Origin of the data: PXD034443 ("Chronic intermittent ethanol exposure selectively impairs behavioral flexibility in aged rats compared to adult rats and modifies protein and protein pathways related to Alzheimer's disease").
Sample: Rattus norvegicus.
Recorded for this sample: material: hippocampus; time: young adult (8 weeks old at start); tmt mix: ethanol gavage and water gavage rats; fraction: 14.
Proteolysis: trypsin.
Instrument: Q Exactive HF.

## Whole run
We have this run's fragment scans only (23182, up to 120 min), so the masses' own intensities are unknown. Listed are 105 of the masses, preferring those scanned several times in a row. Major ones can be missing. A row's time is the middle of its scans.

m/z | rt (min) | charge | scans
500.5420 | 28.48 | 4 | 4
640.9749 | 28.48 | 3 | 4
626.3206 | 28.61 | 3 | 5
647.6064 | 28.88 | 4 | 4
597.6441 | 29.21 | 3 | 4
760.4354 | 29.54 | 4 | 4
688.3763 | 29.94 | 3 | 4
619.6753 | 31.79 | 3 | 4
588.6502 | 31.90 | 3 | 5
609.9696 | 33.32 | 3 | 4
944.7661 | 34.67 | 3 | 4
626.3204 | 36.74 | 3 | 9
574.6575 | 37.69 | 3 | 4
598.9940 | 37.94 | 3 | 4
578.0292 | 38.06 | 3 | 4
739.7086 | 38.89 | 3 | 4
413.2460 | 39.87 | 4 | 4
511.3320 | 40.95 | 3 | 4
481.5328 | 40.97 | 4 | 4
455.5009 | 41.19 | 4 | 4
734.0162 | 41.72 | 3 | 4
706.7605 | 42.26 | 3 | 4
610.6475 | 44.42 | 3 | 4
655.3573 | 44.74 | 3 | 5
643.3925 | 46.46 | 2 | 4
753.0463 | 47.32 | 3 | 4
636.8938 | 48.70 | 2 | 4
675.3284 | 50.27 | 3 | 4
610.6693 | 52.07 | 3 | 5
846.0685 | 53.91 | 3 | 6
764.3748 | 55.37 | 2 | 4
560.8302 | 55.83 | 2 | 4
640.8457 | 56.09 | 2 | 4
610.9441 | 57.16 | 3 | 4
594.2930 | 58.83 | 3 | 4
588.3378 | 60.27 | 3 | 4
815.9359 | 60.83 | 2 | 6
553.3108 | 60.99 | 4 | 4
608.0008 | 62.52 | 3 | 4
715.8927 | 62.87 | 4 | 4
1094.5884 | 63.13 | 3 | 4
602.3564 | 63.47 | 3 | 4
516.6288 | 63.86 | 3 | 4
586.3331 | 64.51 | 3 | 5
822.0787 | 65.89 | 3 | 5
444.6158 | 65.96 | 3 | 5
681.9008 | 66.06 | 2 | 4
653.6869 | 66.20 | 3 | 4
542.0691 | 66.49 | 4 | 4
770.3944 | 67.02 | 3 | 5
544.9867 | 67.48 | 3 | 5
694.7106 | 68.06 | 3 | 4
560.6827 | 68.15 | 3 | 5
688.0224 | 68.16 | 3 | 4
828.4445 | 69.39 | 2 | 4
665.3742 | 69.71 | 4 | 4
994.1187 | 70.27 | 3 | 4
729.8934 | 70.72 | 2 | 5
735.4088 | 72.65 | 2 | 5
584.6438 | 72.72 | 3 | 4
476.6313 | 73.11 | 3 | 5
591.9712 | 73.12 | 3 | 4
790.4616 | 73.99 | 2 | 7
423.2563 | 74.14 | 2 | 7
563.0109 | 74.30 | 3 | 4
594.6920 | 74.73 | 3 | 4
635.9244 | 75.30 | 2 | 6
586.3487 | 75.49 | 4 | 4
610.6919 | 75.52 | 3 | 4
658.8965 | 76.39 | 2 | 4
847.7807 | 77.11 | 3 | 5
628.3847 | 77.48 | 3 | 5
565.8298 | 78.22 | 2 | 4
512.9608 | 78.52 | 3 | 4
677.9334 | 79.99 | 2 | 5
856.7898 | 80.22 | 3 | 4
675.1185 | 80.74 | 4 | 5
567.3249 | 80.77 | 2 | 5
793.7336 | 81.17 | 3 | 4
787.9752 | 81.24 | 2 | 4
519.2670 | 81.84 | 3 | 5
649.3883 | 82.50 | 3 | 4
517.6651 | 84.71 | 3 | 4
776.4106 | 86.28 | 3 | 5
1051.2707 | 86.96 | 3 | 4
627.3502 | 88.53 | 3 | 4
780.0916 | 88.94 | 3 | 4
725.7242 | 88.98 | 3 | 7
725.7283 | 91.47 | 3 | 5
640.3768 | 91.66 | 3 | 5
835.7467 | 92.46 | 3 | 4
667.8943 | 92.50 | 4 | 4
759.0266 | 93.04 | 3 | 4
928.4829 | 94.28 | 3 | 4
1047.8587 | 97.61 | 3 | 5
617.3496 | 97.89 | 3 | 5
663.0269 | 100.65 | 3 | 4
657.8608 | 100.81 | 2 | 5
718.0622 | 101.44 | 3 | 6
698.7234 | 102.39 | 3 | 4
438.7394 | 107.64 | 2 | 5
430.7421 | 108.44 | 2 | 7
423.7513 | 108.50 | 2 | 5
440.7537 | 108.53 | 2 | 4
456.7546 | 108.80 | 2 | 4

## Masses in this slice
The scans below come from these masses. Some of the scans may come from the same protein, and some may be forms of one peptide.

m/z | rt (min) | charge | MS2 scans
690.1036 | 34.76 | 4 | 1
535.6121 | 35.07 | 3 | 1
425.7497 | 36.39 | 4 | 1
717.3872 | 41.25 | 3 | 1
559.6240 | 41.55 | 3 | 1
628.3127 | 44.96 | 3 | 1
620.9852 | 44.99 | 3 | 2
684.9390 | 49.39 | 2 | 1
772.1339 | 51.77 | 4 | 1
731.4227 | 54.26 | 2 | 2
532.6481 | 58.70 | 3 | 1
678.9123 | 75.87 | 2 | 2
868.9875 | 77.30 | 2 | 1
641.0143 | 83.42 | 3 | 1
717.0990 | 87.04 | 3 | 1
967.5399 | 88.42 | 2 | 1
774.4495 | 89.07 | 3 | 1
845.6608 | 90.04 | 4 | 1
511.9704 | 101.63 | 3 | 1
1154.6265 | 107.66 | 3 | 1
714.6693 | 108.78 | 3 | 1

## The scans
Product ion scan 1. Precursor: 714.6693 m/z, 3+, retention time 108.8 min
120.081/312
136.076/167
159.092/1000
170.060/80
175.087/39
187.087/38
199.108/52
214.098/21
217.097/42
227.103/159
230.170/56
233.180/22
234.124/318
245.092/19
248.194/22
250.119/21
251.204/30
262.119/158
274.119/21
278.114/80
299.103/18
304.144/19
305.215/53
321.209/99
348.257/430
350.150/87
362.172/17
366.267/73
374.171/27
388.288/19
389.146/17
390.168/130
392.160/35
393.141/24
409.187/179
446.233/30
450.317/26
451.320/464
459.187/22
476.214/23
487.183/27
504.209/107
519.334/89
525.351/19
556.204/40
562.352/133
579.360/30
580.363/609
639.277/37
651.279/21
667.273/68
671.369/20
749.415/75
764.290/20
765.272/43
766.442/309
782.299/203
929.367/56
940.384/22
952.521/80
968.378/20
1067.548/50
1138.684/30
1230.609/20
Proposed sequence: NFFPEYNYDWWEK[TMTpro] (confidence 0.99)
Source protein: Secretogranin-1 (Chgb, O35314)
Fragment ions: imm(F) (120.081) | imm(Y) (136.076) | imm(W) (159.092) | int. PE-CO (199.108) | int. PE (227.103) | a2 (234.124) | b2-NH3 (245.092) | int. YN-CO (250.119) | b2 (262.119) | int. YN (278.114) | whole tag (305.215) | int. FPE (374.171) | int. PEY (390.168) | b3-NH3 (392.160) | int. NYD (393.141) | b3 (409.187) | y1 (451.320) | int. PEYN (504.209) | int. YNYD (556.204) | y2-H2O (562.352) | y2 (580.363) | int. PEYNY (667.273) | y3-NH3 (749.415) | y3 (766.442) | int. PEYNYD (782.299) | y4 (952.521) | y5 (1067.548) | y6 (1230.609)

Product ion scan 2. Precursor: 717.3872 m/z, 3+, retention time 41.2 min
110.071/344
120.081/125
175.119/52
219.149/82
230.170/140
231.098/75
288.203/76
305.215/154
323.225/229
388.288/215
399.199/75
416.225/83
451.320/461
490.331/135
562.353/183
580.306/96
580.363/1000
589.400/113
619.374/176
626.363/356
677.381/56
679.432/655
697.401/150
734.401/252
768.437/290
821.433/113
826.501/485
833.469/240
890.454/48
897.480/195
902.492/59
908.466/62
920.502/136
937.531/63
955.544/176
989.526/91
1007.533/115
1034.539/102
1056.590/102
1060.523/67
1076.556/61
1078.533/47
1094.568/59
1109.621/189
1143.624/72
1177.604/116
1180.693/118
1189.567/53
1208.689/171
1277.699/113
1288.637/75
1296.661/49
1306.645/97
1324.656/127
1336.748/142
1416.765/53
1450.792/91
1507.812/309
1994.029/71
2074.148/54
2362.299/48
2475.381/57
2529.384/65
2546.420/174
Proposed sequence: VGK[TMTpro]EDSSSTEFVEK[TMTpro] (confidence 0.99)
Source protein: Sorting nexin-2 (Snx2, F7ENB2)
Fragment ions: imm(F) (120.081) | int. TE (231.098) | whole tag (305.215) | y1 (451.320) | int. GK[TMTpro] (490.331) | y2-H2O (562.353) | y2 (580.363) | b3 (589.400) | int. GK[TMTpro]E (619.374) | int. K[TMTpro]ED (677.381) | y3 (679.432) | int. GK[TMTpro]ED (734.401) | y4 (826.501) | b5 (833.469) | b6-H2O (902.492) | b6 (920.502) | y5-H2O (937.531) | y5 (955.544) | b7-H2O (989.526) | b7 (1007.533) | y6 (1056.590) | b8-H2O (1076.556) | b8 (1094.568) | y7 (1143.624) | b9-H2O (1177.604) | a10 (1296.661) | b10-H2O (1306.645) | b10 (1324.656)

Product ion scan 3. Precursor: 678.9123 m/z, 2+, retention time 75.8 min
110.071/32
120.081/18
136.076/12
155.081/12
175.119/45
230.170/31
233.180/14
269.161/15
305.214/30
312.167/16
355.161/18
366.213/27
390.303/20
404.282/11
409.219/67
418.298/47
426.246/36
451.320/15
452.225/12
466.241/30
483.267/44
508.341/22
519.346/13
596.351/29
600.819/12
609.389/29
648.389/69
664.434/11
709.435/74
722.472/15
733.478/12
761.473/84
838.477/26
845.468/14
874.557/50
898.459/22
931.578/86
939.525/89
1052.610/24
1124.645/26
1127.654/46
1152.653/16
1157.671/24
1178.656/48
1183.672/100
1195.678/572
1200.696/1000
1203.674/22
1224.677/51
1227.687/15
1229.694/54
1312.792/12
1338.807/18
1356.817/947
Proposed sequence: [TMTpro]-LTELLGPPGR (confidence 0.99)
Source protein: UMP-CMP kinase 2, mitochondrial (Cmpk2, D3ZC63)
Fragment ions: y1 (175.119) | whole tag (305.214) | y3-NH3 (312.167) | a1 (390.303) | y4-NH3 (409.219) | b1 (418.298) | y4 (426.246) | y5-NH3 (466.241) | y5 (483.267) | b2 (519.346) | y6 (596.351) | b3 (648.389) | y7 (709.435) | a4 (733.478) | b4 (761.473) | y8 (838.477) | b5 (874.557) | b6 (931.578) | y9 (939.525) | prec (1356.817)

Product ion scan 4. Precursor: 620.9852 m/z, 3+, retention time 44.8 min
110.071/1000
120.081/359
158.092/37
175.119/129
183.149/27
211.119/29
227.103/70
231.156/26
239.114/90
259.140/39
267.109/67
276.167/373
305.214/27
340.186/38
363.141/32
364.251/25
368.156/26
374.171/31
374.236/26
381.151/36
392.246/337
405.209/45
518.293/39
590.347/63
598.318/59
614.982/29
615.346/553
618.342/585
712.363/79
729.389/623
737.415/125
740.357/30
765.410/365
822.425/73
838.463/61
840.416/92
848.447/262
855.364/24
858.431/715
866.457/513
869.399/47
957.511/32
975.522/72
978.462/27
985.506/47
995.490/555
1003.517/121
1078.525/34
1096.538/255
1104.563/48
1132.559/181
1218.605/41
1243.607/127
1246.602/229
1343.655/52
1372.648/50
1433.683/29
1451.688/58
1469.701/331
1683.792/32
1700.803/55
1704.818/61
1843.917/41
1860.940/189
Proposed sequence: [TMTpro]-SPEFTHENPLETR (confidence 0.99)
Source protein: Sodium/potassium-transporting ATPase subunit alpha-2 (Atp1a2, P06686)
Fragment ions: imm(H) (110.071) | imm(F) (120.081) | y1-NH3 (158.092) | y1 (175.119) | int. TH-CO (211.119) | int. PE (227.103) | int. TH (239.114) | y2-NH3 (259.140) | int. HE (267.109) | y2 (276.167) | whole tag (305.214) | int. PLE (340.186) | int. HEN-H2O (363.141) | a1 (364.251) | int. THE (368.156) | int. PEF (374.171) | int. HEN (381.151) | b1 (392.246) | y3 (405.209) | y4 (518.293) | a3 (590.347) | y5-NH3 (598.318) | prec-H2O(3+) (614.982) | y5 (615.346) | b3 (618.342) | y6-NH3 (712.363) | y6 (729.389) | a4 (737.415) | b4 (765.410) | a5 (838.463) | y7-H2O (840.416) | b5-H2O (848.447) | y7 (858.431) | b5 (866.457) | a6 (975.522) | y8-NH3 (978.462) | b6-H2O (985.506) | y8 (995.490) | b6 (1003.517) | y9-H2O (1078.525) | y9 (1096.538) | a7 (1104.563) | b7 (1132.559) | a8 (1218.605) | y10 (1243.607) | b8 (1246.602) | b9 (1343.655) | y11 (1372.648) | y12-H2O (1451.688) | y12 (1469.701) | prec (1860.940)

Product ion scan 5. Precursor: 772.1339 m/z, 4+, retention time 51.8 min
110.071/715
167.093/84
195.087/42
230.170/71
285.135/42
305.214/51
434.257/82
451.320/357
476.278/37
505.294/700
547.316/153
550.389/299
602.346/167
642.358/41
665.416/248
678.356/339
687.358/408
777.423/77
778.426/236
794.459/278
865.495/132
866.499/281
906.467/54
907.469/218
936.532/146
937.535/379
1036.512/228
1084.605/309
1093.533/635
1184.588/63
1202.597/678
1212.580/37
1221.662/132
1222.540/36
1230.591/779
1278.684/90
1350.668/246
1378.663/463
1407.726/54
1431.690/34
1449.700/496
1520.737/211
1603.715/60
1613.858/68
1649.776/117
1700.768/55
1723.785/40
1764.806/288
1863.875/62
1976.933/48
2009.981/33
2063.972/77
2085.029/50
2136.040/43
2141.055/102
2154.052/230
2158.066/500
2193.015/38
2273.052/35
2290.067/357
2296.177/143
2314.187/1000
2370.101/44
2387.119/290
Proposed sequence: [TMTpro]-EAPPPPESPRPPGPPATSGC[Carbamidomethyl]DPAGTWR (confidence 0.90)
Source protein: Serine/threonine-protein kinase DCLK2 (Dclk2, Q5MPA9)
Fragment ions: whole tag (305.214) | b1 (434.257) | b2 (505.294) | b3 (602.346) | y6 (687.358) | b13 (1613.858) | y17 (1723.785) | y19 (1976.933) | y20 (2063.972) | y21 (2193.015) | y22-NH3 (2273.052) | y22 (2290.067) | y23-NH3 (2370.101) | y23 (2387.119)
Likely co-fragmented peptide: [TMTpro]-GNAMVEEGHFAAEDVK[TMTpro] (3+, m/z 771.40): y1 (451.320) | b2 (476.278) | b3 (547.316) | y2 (550.389) | y3 (665.416) | b4 (678.356) | b5 (777.423) | y4 (794.459) | y5 (865.495) | b6 (906.467) | y6 (936.532)

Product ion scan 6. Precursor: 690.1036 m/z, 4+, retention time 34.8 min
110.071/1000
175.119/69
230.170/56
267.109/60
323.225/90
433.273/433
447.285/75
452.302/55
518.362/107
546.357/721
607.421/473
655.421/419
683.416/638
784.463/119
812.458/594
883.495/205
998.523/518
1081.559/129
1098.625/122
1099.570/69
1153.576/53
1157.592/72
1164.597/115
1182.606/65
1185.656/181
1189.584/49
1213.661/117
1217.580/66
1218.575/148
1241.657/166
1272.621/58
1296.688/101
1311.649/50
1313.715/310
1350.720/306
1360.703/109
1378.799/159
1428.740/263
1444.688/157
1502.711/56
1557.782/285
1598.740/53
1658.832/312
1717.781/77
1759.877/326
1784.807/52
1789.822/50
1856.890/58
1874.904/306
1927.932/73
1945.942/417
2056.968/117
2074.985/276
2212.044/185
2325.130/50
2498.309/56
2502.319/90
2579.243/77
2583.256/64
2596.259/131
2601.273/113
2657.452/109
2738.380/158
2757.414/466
Proposed sequence: [TMTpro]-QIHEADTTEDQSGATFDK[TMTpro]R (confidence 0.99)
Source protein: Sodium/potassium-transporting ATPase subunit alpha-2 (Atp1a2, P06686)
Fragment ions: imm(H) (110.071) | y1 (175.119) | int. HE (267.109) | b1 (433.273) | a2 (518.362) | b2 (546.357) | y2 (607.421) | a3 (655.421) | b3 (683.416) | a4 (784.463) | b4 (812.458) | b5 (883.495) | b6 (998.523) | b7-H2O (1081.559) | y7 (1098.625) | b7 (1099.570) | b8-H2O (1182.606) | y8 (1185.656) | y9-NH3 (1296.688) | b9-H2O (1311.649) | y9 (1313.715) | y10 (1428.740) | b10 (1444.688) | y11 (1557.782) | y12 (1658.832) | y13 (1759.877) | y14-H2O (1856.890) | y14 (1874.904) | y15-H2O (1927.932) | y15 (1945.942) | y16-H2O (2056.968) | y16 (2074.985) | y17 (2212.044) | y18 (2325.130)

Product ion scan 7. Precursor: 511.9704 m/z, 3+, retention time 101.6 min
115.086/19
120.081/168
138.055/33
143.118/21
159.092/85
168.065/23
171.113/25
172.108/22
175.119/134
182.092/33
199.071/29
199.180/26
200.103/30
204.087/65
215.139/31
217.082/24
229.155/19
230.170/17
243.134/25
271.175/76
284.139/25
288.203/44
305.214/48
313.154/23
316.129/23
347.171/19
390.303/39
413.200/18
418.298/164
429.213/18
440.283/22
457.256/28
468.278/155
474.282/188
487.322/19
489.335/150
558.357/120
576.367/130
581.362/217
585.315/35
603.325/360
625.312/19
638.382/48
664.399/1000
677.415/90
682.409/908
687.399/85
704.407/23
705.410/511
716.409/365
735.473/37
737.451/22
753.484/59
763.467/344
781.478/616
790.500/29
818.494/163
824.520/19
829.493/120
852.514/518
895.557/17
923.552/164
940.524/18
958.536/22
Proposed sequence: [TMTpro]-LASELLEWIR (confidence 0.99)
Source protein: Actinin alpha 2 (Actn2, A0A8I6ARF4)
Fragment ions: imm(W) (159.092) | y1 (175.119) | y2-NH3 (271.175) | y2 (288.203) | whole tag (305.214) | a1 (390.303) | b1 (418.298) | int. LEW (429.213) | y3-NH3 (457.256) | y3 (474.282) | b2 (489.335) | b3-H2O (558.357) | b3 (576.367) | y4-H2O (585.315) | y4 (603.325) | a4 (677.415) | b4-H2O (687.399) | b4 (705.410) | y5 (716.409) | a5 (790.500) | b5 (818.494) | y6 (829.493) | y7-H2O (940.524) | y7 (958.536)

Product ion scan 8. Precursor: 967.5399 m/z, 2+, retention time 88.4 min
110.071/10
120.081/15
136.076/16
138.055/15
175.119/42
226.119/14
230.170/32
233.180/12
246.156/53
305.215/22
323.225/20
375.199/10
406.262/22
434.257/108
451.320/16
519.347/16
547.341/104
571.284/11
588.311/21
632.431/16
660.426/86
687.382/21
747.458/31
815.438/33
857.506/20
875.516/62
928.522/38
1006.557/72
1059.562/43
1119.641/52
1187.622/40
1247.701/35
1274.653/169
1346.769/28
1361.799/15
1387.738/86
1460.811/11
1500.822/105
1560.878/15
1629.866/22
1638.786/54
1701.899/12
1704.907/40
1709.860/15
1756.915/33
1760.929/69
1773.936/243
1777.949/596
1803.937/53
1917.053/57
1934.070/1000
Proposed sequence: [TMTpro]-ELISQMLQVNVEAR (confidence 0.99)
Source protein: Serine/threonine-protein kinase DCLK2 (Dclk2, Q5MPA9)
Fragment ions: y1 (175.119) | y2 (246.156) | whole tag (305.215) | y3 (375.199) | a1 (406.262) | b1 (434.257) | a2 (519.347) | b2 (547.341) | y5-NH3 (571.284) | y5 (588.311) | a3 (632.431) | b3 (660.426) | y6 (687.382) | b4 (747.458) | y7 (815.438) | b5-H2O (857.506) | b5 (875.516) | y8 (928.522) | b6 (1006.557) | y9 (1059.562) | b7 (1119.641) | y10 (1187.622) | b8 (1247.701) | y11 (1274.653) | b9 (1346.769) | y12 (1387.738) | b10 (1460.811) | y13 (1500.822) | prec (1934.070)

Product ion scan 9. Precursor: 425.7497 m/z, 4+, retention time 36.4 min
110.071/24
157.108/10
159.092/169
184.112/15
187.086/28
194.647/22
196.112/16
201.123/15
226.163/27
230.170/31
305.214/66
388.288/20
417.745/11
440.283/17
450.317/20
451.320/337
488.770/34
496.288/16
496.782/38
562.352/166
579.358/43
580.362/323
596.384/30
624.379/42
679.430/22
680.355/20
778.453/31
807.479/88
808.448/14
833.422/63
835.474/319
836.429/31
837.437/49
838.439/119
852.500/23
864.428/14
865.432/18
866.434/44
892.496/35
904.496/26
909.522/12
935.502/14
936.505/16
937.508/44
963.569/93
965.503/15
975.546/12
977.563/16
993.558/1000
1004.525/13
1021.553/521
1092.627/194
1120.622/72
Proposed sequence: [TMTpro]-RYPGGWVEK[TMTpro] (confidence 0.99)
Source protein: Sodium/potassium-transporting ATPase subunit alpha-2 (Atp1a2, P06686)
Fragment ions: imm(W) (159.092) | y1(2+) (226.163) | whole tag (305.214) | y1 (451.320) | y2-H2O (562.352) | y2 (580.362) | a2 (596.384) | b2 (624.379) | y3 (679.430) | b4 (778.453) | a5 (807.479) | b5 (835.474) | a6 (993.558) | b6-NH3 (1004.525) | b6 (1021.553) | a7 (1092.627) | b7 (1120.622)

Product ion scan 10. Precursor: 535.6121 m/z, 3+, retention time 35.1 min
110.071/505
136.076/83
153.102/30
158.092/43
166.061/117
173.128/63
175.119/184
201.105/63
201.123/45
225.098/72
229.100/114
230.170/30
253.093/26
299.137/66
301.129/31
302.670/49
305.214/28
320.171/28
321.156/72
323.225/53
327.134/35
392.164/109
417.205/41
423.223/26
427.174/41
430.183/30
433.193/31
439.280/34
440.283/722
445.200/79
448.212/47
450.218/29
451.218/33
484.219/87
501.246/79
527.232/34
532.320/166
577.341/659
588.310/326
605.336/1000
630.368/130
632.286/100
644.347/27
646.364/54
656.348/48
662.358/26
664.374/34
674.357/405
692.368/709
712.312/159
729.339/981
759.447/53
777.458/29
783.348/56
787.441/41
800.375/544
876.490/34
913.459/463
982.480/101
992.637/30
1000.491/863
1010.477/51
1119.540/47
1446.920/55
Proposed sequence: [TMTpro]-YHSLAPMYYR (confidence 0.99)
Source protein: small monomeric GTPase (Rab5b, F7F3T1)
Fragment ions: imm(H) (110.071) | imm(Y) (136.076) | y1-NH3 (158.092) | int. SL-CO (173.128) | y1 (175.119) | int. PM-CO (201.105) | int. SL (201.123) | int. HS (225.098) | int. PM (229.100) | int. YY-CO (299.137) | whole tag (305.214) | y2-H2O (320.171) | y2-NH3 (321.156) | int. YY (327.134) | int. PMY (392.164) | a1 (440.283) | y3-NH3 (484.219) | y3 (501.246) | a2 (577.341) | b2 (605.336) | y4 (632.286) | a3 (664.374) | b3-H2O (674.357) | b3 (692.368) | y5-NH3 (712.312) | y5 (729.339) | y6-NH3 (783.348) | b4-H2O (787.441) | y6 (800.375) | b5 (876.490) | y7 (913.459) | y8-H2O (982.480) | y8 (1000.491) | y9-H2O (1119.540)

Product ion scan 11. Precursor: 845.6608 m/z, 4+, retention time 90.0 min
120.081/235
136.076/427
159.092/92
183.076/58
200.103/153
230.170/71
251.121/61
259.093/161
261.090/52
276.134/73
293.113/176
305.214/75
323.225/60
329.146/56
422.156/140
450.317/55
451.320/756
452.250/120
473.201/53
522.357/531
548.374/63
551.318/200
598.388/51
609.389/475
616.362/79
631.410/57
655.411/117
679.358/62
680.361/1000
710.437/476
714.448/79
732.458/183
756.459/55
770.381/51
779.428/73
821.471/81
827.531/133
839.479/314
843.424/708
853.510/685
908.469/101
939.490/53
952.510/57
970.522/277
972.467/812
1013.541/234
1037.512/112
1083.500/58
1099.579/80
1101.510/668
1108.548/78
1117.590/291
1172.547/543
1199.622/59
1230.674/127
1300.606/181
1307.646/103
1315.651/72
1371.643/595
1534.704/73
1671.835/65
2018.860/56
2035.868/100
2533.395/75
Proposed sequence: [TMTpro]-M[Oxidation]VEYEEAQAYADDNSLLFMETSAK[TMTpro] (confidence 0.99)
Source protein: small monomeric GTPase (Rab5b, F7F3T1)
Fragment ions: imm(F) (120.081) | imm(Y) (136.076) | int. AQ (200.103) | int. EE (259.093) | int. ME (261.090) | int. EY (293.113) | whole tag (305.214) | int. EAQ (329.146) | int. EYE (422.156) | y1 (451.320) | b1 (452.250) | y2 (522.357) | b2 (551.318) | y3 (609.389) | b3-CH4SO (616.362) | b3 (680.361) | y4 (710.437) | b4-CH4SO (779.428) | y5-H2O (821.471) | y5 (839.479) | b4 (843.424) | b5-CH4SO (908.469) | y6-H2O (952.510) | y6 (970.522) | b5 (972.467) | b6-CH4SO (1037.512) | b6-H2O (1083.500) | y7-H2O (1099.579) | b6 (1101.510) | b7-CH4SO (1108.548) | y7 (1117.590) | b7 (1172.547) | y8 (1230.674) | b8 (1300.606) | b9-CH4SO (1307.646) | b9 (1371.643) | b10 (1534.704) | b15-H2O (2018.860)

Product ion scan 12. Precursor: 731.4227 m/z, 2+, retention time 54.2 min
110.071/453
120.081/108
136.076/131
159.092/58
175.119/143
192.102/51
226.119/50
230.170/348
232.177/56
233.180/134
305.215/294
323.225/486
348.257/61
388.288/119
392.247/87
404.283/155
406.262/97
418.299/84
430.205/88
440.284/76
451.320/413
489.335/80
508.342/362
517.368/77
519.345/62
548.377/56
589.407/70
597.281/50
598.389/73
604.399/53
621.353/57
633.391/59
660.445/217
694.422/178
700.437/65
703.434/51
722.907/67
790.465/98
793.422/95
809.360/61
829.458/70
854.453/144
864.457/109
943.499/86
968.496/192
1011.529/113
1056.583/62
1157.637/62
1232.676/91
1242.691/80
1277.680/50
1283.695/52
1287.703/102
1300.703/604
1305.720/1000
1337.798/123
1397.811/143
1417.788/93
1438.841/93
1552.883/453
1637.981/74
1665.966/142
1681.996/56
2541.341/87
Proposed sequence: [TMTpro]-TLNC[Carbamidomethyl]AFK[TMTpro] (confidence 0.99)
Source protein: DOP1 leucine zipper like protein B (Dop1b, A0ABK0LFK5)
Fragment ions: imm(F) (120.081) | whole tag (305.215) | b1 (406.262) | y1 (451.320) | b2 (519.345) | y2 (598.389) | b3 (633.391) | prec-NH3(2+) (722.907) | b4 (793.422) | y4 (829.458) | b5 (864.457) | y5 (943.499) | b6 (1011.529) | y6 (1056.583)

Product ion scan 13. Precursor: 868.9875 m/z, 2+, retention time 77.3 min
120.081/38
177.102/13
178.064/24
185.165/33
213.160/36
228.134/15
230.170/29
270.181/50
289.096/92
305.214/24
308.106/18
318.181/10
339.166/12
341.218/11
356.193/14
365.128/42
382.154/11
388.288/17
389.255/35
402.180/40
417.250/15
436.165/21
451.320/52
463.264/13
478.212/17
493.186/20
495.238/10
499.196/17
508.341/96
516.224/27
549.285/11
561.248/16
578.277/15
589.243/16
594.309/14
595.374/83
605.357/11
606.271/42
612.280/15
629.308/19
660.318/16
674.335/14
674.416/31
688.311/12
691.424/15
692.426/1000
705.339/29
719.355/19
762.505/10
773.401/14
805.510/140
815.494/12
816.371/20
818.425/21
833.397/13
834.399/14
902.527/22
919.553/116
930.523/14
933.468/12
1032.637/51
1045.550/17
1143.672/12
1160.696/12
Proposed sequence: VLGFC[Carbamidomethyl]QLNLPSGK[TMTpro] (confidence 0.99)
Source protein: Sodium/potassium-transporting ATPase subunit alpha-2 (Atp1a2, P06686)
Fragment ions: imm(F) (120.081) | a2 (185.165) | b2 (213.160) | int. LN (228.134) | b3 (270.181) | int. C[Carbamidomethyl]Q (289.096) | whole tag (305.214) | int. FC[Carbamidomethyl] (308.106) | int. LGF (318.181) | int. LNL (341.218) | int. QLN (356.193) | int. GFC[Carbamidomethyl] (365.128) | a4 (389.255) | int. C[Carbamidomethyl]QL (402.180) | b4 (417.250) | int. FC[Carbamidomethyl]Q (436.165) | y1 (451.320) | int. LGFC[Carbamidomethyl] (478.212) | int. GFC[Carbamidomethyl]Q (493.186) | y2 (508.341) | int. C[Carbamidomethyl]QLN (516.224) | y3 (595.374) | y4-H2O (674.416) | b6-NH3 (688.311) | y4 (692.426) | b6 (705.339) | y5 (805.510) | b7 (818.425) | y6-NH3 (902.527) | y6 (919.553) | y7 (1032.637) | b9 (1045.550) | y8-NH3 (1143.672) | y8 (1160.696)

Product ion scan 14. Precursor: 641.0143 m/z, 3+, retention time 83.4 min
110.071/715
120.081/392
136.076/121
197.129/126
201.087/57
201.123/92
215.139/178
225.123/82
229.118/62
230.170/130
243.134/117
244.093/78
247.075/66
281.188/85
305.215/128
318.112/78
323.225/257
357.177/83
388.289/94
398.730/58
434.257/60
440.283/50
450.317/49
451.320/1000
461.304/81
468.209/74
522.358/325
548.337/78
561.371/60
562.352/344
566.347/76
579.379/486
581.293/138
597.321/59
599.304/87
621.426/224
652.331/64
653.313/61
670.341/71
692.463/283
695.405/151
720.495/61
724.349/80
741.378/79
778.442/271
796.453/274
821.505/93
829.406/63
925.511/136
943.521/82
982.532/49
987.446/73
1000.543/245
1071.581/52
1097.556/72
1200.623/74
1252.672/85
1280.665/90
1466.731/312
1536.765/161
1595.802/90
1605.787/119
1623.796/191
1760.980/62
Proposed sequence: ELENLAAMDLELQK[TMTpro] (confidence 0.99)
Source protein: Secretogranin-1 (Chgb, O35314)
Fragment ions: a2 (215.139) | b2-H2O (225.123) | b2 (243.134) | whole tag (305.215) | int. AMD (318.112) | int. LEN (357.177) | y1 (451.320) | b4-H2O (468.209) | y2-H2O (561.371) | y2-NH3 (562.352) | y2 (579.379) | b5-H2O (581.293) | b5 (599.304) | b6-H2O (652.331) | b6-NH3 (653.313) | b6 (670.341) | y3 (692.463) | b7-NH3 (724.349) | b7 (741.378) | y4 (821.505) | b9 (987.446)

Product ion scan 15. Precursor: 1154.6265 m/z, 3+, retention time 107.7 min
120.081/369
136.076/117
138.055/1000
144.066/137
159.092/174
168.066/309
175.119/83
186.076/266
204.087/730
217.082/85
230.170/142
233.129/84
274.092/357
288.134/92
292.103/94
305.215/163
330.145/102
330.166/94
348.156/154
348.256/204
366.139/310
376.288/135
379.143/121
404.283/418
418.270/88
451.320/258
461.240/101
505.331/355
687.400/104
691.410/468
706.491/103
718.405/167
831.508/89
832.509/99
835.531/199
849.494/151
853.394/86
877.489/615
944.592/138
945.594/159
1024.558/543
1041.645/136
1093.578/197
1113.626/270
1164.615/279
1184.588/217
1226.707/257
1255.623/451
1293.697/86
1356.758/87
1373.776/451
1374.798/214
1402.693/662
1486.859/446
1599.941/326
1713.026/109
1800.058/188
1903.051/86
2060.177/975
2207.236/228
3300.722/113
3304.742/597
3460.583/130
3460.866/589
Proposed sequence: [TMTpro]-VTWWFC[Carbamidomethyl]AFPYSLLIFIYDEVRK[TMTpro] (confidence 0.99)
Source protein: Sodium/potassium-transporting ATPase subunit alpha-2 (Atp1a2, P06686)
Fragment ions: imm(F) (120.081) | imm(Y) (136.076) | imm(W) (159.092) | int. TW (288.134) | whole tag (305.215) | int. PYS-H2O (330.145) | int. PYS (348.156) | a1 (376.288) | int. FC[Carbamidomethyl]A (379.143) | b1 (404.283) | y4(2+) (418.270) | y1 (451.320) | int. PYSL (461.240) | b2 (505.331) | b3 (691.410) | y3 (706.491) | y4 (835.531) | a4 (849.494) | b4 (877.489) | b5 (1024.558) | y6 (1113.626) | b6 (1184.588) | y7 (1226.707) | b7 (1255.623) | y8-NH3 (1356.758) | y8 (1373.776) | b8 (1402.693) | y9 (1486.859) | y10 (1599.941) | y11 (1713.026) | y12 (1800.058) | y14 (2060.177) | y15 (2207.236)

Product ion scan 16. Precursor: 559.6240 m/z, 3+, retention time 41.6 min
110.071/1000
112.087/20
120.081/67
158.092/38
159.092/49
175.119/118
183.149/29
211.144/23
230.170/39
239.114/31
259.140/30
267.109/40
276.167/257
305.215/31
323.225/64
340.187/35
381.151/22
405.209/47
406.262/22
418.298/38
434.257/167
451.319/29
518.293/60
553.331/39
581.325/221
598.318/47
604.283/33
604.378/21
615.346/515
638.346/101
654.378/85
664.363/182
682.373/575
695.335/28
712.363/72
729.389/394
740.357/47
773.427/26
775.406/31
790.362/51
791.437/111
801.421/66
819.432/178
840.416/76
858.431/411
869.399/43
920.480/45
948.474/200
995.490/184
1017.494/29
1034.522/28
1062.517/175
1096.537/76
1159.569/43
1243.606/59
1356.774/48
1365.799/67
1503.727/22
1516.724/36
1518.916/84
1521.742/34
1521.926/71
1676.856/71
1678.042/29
Compared with scan 4, the neutral mass is about 184.08 Da lighter. The peaks in common include scan 4's y3, y4, y5, y6, y7, y8, y9 and y10. Shifted by that mass: that scan's b3 to 434.257 (b1 here), b4 to 581.325 (b2 here), b5 to 682.373 (b3 here), b6 to 819.432 (b4 here), b7 to 948.474 (b5 here).
Proposed sequence: [TMTpro]-EFTHENPLETR (confidence 0.99)
Source protein: Sodium/potassium-transporting ATPase subunit alpha-2 (Atp1a2, P06686)
Fragment ions: imm(H) (110.071) | imm(R-NH3) (112.087) | imm(F) (120.081) | y1-NH3 (158.092) | y1 (175.119) | int. PL-CO (183.149) | int. PL (211.144) | int. TH (239.114) | y2-NH3 (259.140) | int. HE (267.109) | y2 (276.167) | whole tag (305.215) | int. PLE (340.187) | int. HEN (381.151) | y3 (405.209) | a1 (406.262) | b1 (434.257) | y4 (518.293) | a2 (553.331) | b2 (581.325) | y5-NH3 (598.318) | y5 (615.346) | a3 (654.378) | b3-H2O (664.363) | b3 (682.373) | y6-NH3 (712.363) | y6 (729.389) | a4 (791.437) | b4-H2O (801.421) | b4 (819.432) | y7-H2O (840.416) | y7 (858.431) | a5 (920.480) | b5 (948.474) | y8 (995.490) | a6 (1034.522) | b6 (1062.517) | y9 (1096.537) | b7 (1159.569) | y10 (1243.606) | prec (1676.856)

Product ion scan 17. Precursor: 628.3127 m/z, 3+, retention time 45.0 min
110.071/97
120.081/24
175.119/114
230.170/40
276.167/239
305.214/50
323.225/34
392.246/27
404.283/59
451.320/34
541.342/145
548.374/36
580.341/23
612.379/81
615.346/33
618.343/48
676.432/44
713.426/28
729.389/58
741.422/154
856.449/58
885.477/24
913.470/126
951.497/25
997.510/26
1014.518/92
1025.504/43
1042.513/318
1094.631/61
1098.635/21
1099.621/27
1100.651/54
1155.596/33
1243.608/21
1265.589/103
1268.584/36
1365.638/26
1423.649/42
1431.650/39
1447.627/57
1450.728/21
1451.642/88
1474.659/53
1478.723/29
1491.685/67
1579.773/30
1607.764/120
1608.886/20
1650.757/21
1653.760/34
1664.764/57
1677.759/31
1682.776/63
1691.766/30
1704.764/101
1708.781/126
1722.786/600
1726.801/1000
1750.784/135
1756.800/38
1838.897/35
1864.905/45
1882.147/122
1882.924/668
Against scan 4, this peptide measures about 21.98 Da heavier. Recurring here: that scan's b1, b3, y1, y2, y5 and y6. Shifted by that mass: scan 4's b8 to 1268.584, b9 to 1365.638, y10 to 1265.589, y12 to 1491.685.
Proposed sequence: [TMTpro]-SPEFTHENPLETR and a sodium ion in place of a proton (+21.982 Da), position not fixed by the fragments (confidence 0.90)
Source protein: Sodium/potassium-transporting ATPase subunit alpha-2 (Atp1a2, P06686)
Fragment ions: imm(H) (110.071) | imm(F) (120.081) | y1 (175.119) | y2 (276.167) | whole tag (305.214) | b1 (392.246) | y5 (615.346) | b3 (618.343) | y6 (729.389) | y10 (1265.589) | b8 (1268.584) | b9 (1365.638) | a10 (1450.728) | y12-NH3 (1474.659) | b10 (1478.723) | y12 (1491.685) | a11 (1579.773) | b11 (1607.764) | prec (1882.924)

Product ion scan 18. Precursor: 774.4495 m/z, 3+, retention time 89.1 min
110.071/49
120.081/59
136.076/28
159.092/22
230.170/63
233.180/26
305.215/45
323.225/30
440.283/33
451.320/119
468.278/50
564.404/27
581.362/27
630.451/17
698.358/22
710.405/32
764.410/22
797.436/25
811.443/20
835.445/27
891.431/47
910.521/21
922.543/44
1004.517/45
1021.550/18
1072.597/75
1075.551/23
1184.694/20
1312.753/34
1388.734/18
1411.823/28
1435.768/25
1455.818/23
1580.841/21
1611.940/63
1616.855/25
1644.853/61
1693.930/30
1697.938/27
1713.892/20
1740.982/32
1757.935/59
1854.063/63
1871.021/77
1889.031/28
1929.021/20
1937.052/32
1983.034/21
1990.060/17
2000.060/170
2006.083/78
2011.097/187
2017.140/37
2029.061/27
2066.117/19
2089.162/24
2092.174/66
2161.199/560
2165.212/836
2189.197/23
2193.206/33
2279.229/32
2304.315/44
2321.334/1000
Proposed sequence: no reliable match

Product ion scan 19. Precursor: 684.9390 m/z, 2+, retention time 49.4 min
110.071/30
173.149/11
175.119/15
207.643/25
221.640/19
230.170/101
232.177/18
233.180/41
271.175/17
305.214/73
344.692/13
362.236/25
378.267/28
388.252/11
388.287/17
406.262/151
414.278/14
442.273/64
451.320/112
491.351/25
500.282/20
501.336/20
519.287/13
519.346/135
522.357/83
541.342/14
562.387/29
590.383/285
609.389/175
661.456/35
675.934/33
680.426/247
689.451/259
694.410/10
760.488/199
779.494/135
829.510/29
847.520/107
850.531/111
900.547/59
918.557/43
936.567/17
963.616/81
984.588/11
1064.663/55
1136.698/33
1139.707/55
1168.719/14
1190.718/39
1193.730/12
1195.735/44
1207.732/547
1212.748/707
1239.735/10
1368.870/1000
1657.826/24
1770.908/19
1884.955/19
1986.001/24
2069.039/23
Proposed sequence: [TMTpro]-TLAVASAK[TMTpro] (confidence 0.99)
Source protein: Serine/threonine-protein kinase DCLK2 (Dclk2, Q5MPA9)
Fragment ions: whole tag (305.214) | a1 (378.267) | b1 (406.262) | y1 (451.320) | a2 (491.351) | b2-H2O (501.336) | b2 (519.346) | y2 (522.357) | a3 (562.387) | b3 (590.383) | y3 (609.389) | a4 (661.456) | prec-H2O(2+) (675.934) | y4 (680.426) | b4 (689.451) | b5 (760.488) | y5 (779.494) | b6-H2O (829.510) | b6 (847.520) | y6 (850.531) | b7-H2O (900.547) | b7 (918.557) | y7 (963.616) | prec (1368.870)

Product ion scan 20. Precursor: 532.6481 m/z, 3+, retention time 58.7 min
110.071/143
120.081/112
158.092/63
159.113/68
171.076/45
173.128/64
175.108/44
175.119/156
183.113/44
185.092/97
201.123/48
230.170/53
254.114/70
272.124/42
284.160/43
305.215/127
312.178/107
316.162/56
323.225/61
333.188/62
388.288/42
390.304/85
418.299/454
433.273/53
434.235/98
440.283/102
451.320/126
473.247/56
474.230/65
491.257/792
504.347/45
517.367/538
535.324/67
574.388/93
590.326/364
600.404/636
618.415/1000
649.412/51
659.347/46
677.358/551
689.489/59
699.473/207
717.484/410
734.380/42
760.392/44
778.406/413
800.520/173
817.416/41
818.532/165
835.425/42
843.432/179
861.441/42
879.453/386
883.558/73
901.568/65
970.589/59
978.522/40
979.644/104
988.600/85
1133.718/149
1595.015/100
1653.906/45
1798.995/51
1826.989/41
Proposed sequence: [TMTpro]-LVTVTTSVGTGTR (confidence 0.99)
Source protein: Tuberin (Tsc2, P49816)
Fragment ions: y1-NH3 (158.092) | int. VT-CO (173.128) | y1 (175.119) | int. VT-H2O (183.113) | int. VT (201.123) | whole tag (305.215) | y3-NH3 (316.162) | y3 (333.188) | a1 (390.304) | b1 (418.299) | y4 (434.235) | y5-H2O (473.247) | y5-NH3 (474.230) | y5 (491.257) | b2 (517.367) | y6 (590.326) | b3-H2O (600.404) | b3 (618.415) | y7-H2O (659.347) | y7 (677.358) | a4 (689.489) | b4-H2O (699.473) | b4 (717.484) | y8-H2O (760.392) | y8 (778.406) | b5-H2O (800.520) | b5 (818.532) | y9-H2O (861.441) | y9 (879.453) | b6-H2O (901.568) | y10 (978.522) | b7-H2O (988.600)

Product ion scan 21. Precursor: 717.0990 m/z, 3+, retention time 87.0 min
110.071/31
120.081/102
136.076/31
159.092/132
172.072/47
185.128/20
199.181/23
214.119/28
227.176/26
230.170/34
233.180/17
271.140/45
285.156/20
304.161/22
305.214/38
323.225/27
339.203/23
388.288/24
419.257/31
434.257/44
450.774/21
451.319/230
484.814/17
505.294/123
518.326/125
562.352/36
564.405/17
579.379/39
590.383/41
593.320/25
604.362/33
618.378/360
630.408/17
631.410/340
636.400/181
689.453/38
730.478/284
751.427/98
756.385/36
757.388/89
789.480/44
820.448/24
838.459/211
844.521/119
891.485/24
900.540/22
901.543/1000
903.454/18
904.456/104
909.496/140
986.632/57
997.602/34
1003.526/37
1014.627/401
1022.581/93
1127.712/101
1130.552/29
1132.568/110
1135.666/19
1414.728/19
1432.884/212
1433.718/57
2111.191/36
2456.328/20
Proposed sequence: [TMTpro]-NVIVNGLILASDGQK[TMTpro] (confidence 0.99)
Source protein: Isoleucine--tRNA ligase, cytoplasmic (Iars1, F1LS86)
Fragment ions: int. NG (172.072) | int. LA (185.128) | int. LI-CO (199.181) | int. VN (214.119) | int. LI (227.176) | int. VNG (271.140) | int. NGL (285.156) | whole tag (305.214) | b1 (419.257) | y1 (451.319) | b2 (518.326) | y2-NH3 (562.352) | y2 (579.379) | b3 (631.410) | y3 (636.400) | b4 (730.478) | y4 (751.427) | y5-H2O (820.448) | y5 (838.459) | b5 (844.521) | y6-H2O (891.485) | b6 (901.543) | y6 (909.496) | a7 (986.632) | b7-NH3 (997.602) | b7 (1014.627) | y7 (1022.581) | b8 (1127.712) | y8 (1135.666)

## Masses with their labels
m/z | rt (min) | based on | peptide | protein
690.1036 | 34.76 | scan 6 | [TMTpro]-QIHEADTTEDQSGATFDK[TMTpro]R | Atp1a2
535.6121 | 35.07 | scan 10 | [TMTpro]-YHSLAPMYYR | Rab5b
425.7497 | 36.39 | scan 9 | [TMTpro]-RYPGGWVEK[TMTpro] | Atp1a2
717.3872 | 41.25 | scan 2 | VGK[TMTpro]EDSSSTEFVEK[TMTpro] | Snx2
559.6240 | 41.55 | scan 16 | [TMTpro]-EFTHENPLETR | Atp1a2
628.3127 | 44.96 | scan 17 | [TMTpro]-SPEFTHENPLETR with a sodium ion in place of a proton (+21.982 Da) (unlocalised) | Atp1a2
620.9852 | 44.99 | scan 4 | [TMTpro]-SPEFTHENPLETR | Atp1a2
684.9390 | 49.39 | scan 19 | [TMTpro]-TLAVASAK[TMTpro] | Dclk2
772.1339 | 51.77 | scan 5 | [TMTpro]-EAPPPPESPRPPGPPATSGC[Carbamidomethyl]DPAGTWR | Dclk2
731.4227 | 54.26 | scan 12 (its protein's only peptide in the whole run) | [TMTpro]-TLNC[Carbamidomethyl]AFK[TMTpro] | Dop1b (rests on one peptide)
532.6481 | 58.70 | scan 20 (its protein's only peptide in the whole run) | [TMTpro]-LVTVTTSVGTGTR | Tsc2 (rests on one peptide)
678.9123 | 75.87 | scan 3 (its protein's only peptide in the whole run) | [TMTpro]-LTELLGPPGR | Cmpk2 (rests on one peptide)
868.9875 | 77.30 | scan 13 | VLGFC[Carbamidomethyl]QLNLPSGK[TMTpro] | Atp1a2
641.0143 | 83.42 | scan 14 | ELENLAAMDLELQK[TMTpro] | Chgb
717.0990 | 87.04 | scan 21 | [TMTpro]-NVIVNGLILASDGQK[TMTpro] | Iars1
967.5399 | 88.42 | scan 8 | [TMTpro]-ELISQMLQVNVEAR | Dclk2
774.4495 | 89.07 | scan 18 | no label | -
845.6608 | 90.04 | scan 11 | [TMTpro]-M[Oxidation]VEYEEAQAYADDNSLLFMETSAK[TMTpro] | Rab5b
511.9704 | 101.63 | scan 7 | [TMTpro]-LASELLEWIR | Actn2
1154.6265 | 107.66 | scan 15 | [TMTpro]-VTWWFC[Carbamidomethyl]AFPYSLLIFIYDEVRK[TMTpro] | Atp1a2
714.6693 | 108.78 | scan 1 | NFFPEYNYDWWEK[TMTpro] | Chgb

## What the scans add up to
- Scans 1 and 14: 2 peptides of Secretogranin-1 (Chgb, O35314). These scans cover residues 558-570 and 653-666 of its 675 residues.
- Scans 4, 6, 9, 13, 15, 16 and 17: 6 peptides of Sodium/potassium-transporting ATPase subunit alpha-2 (Atp1a2, P06686). These scans cover residues 226-238, 394-412, 549-561, 982-1003 and 1008-1016 of its 1020 residues.
- Scans 5, 8 and 19: 3 peptides of Serine/threonine-protein kinase DCLK2 (Dclk2, Q5MPA9). These scans cover residues 176-183, 641-654 and 737-763 of its 767 residues.
- Scans 10 and 11: 2 peptides of small monomeric GTPase (Rab5b, F7F3T1). These scans cover residues 82-91 and 142-165 of its 215 residues.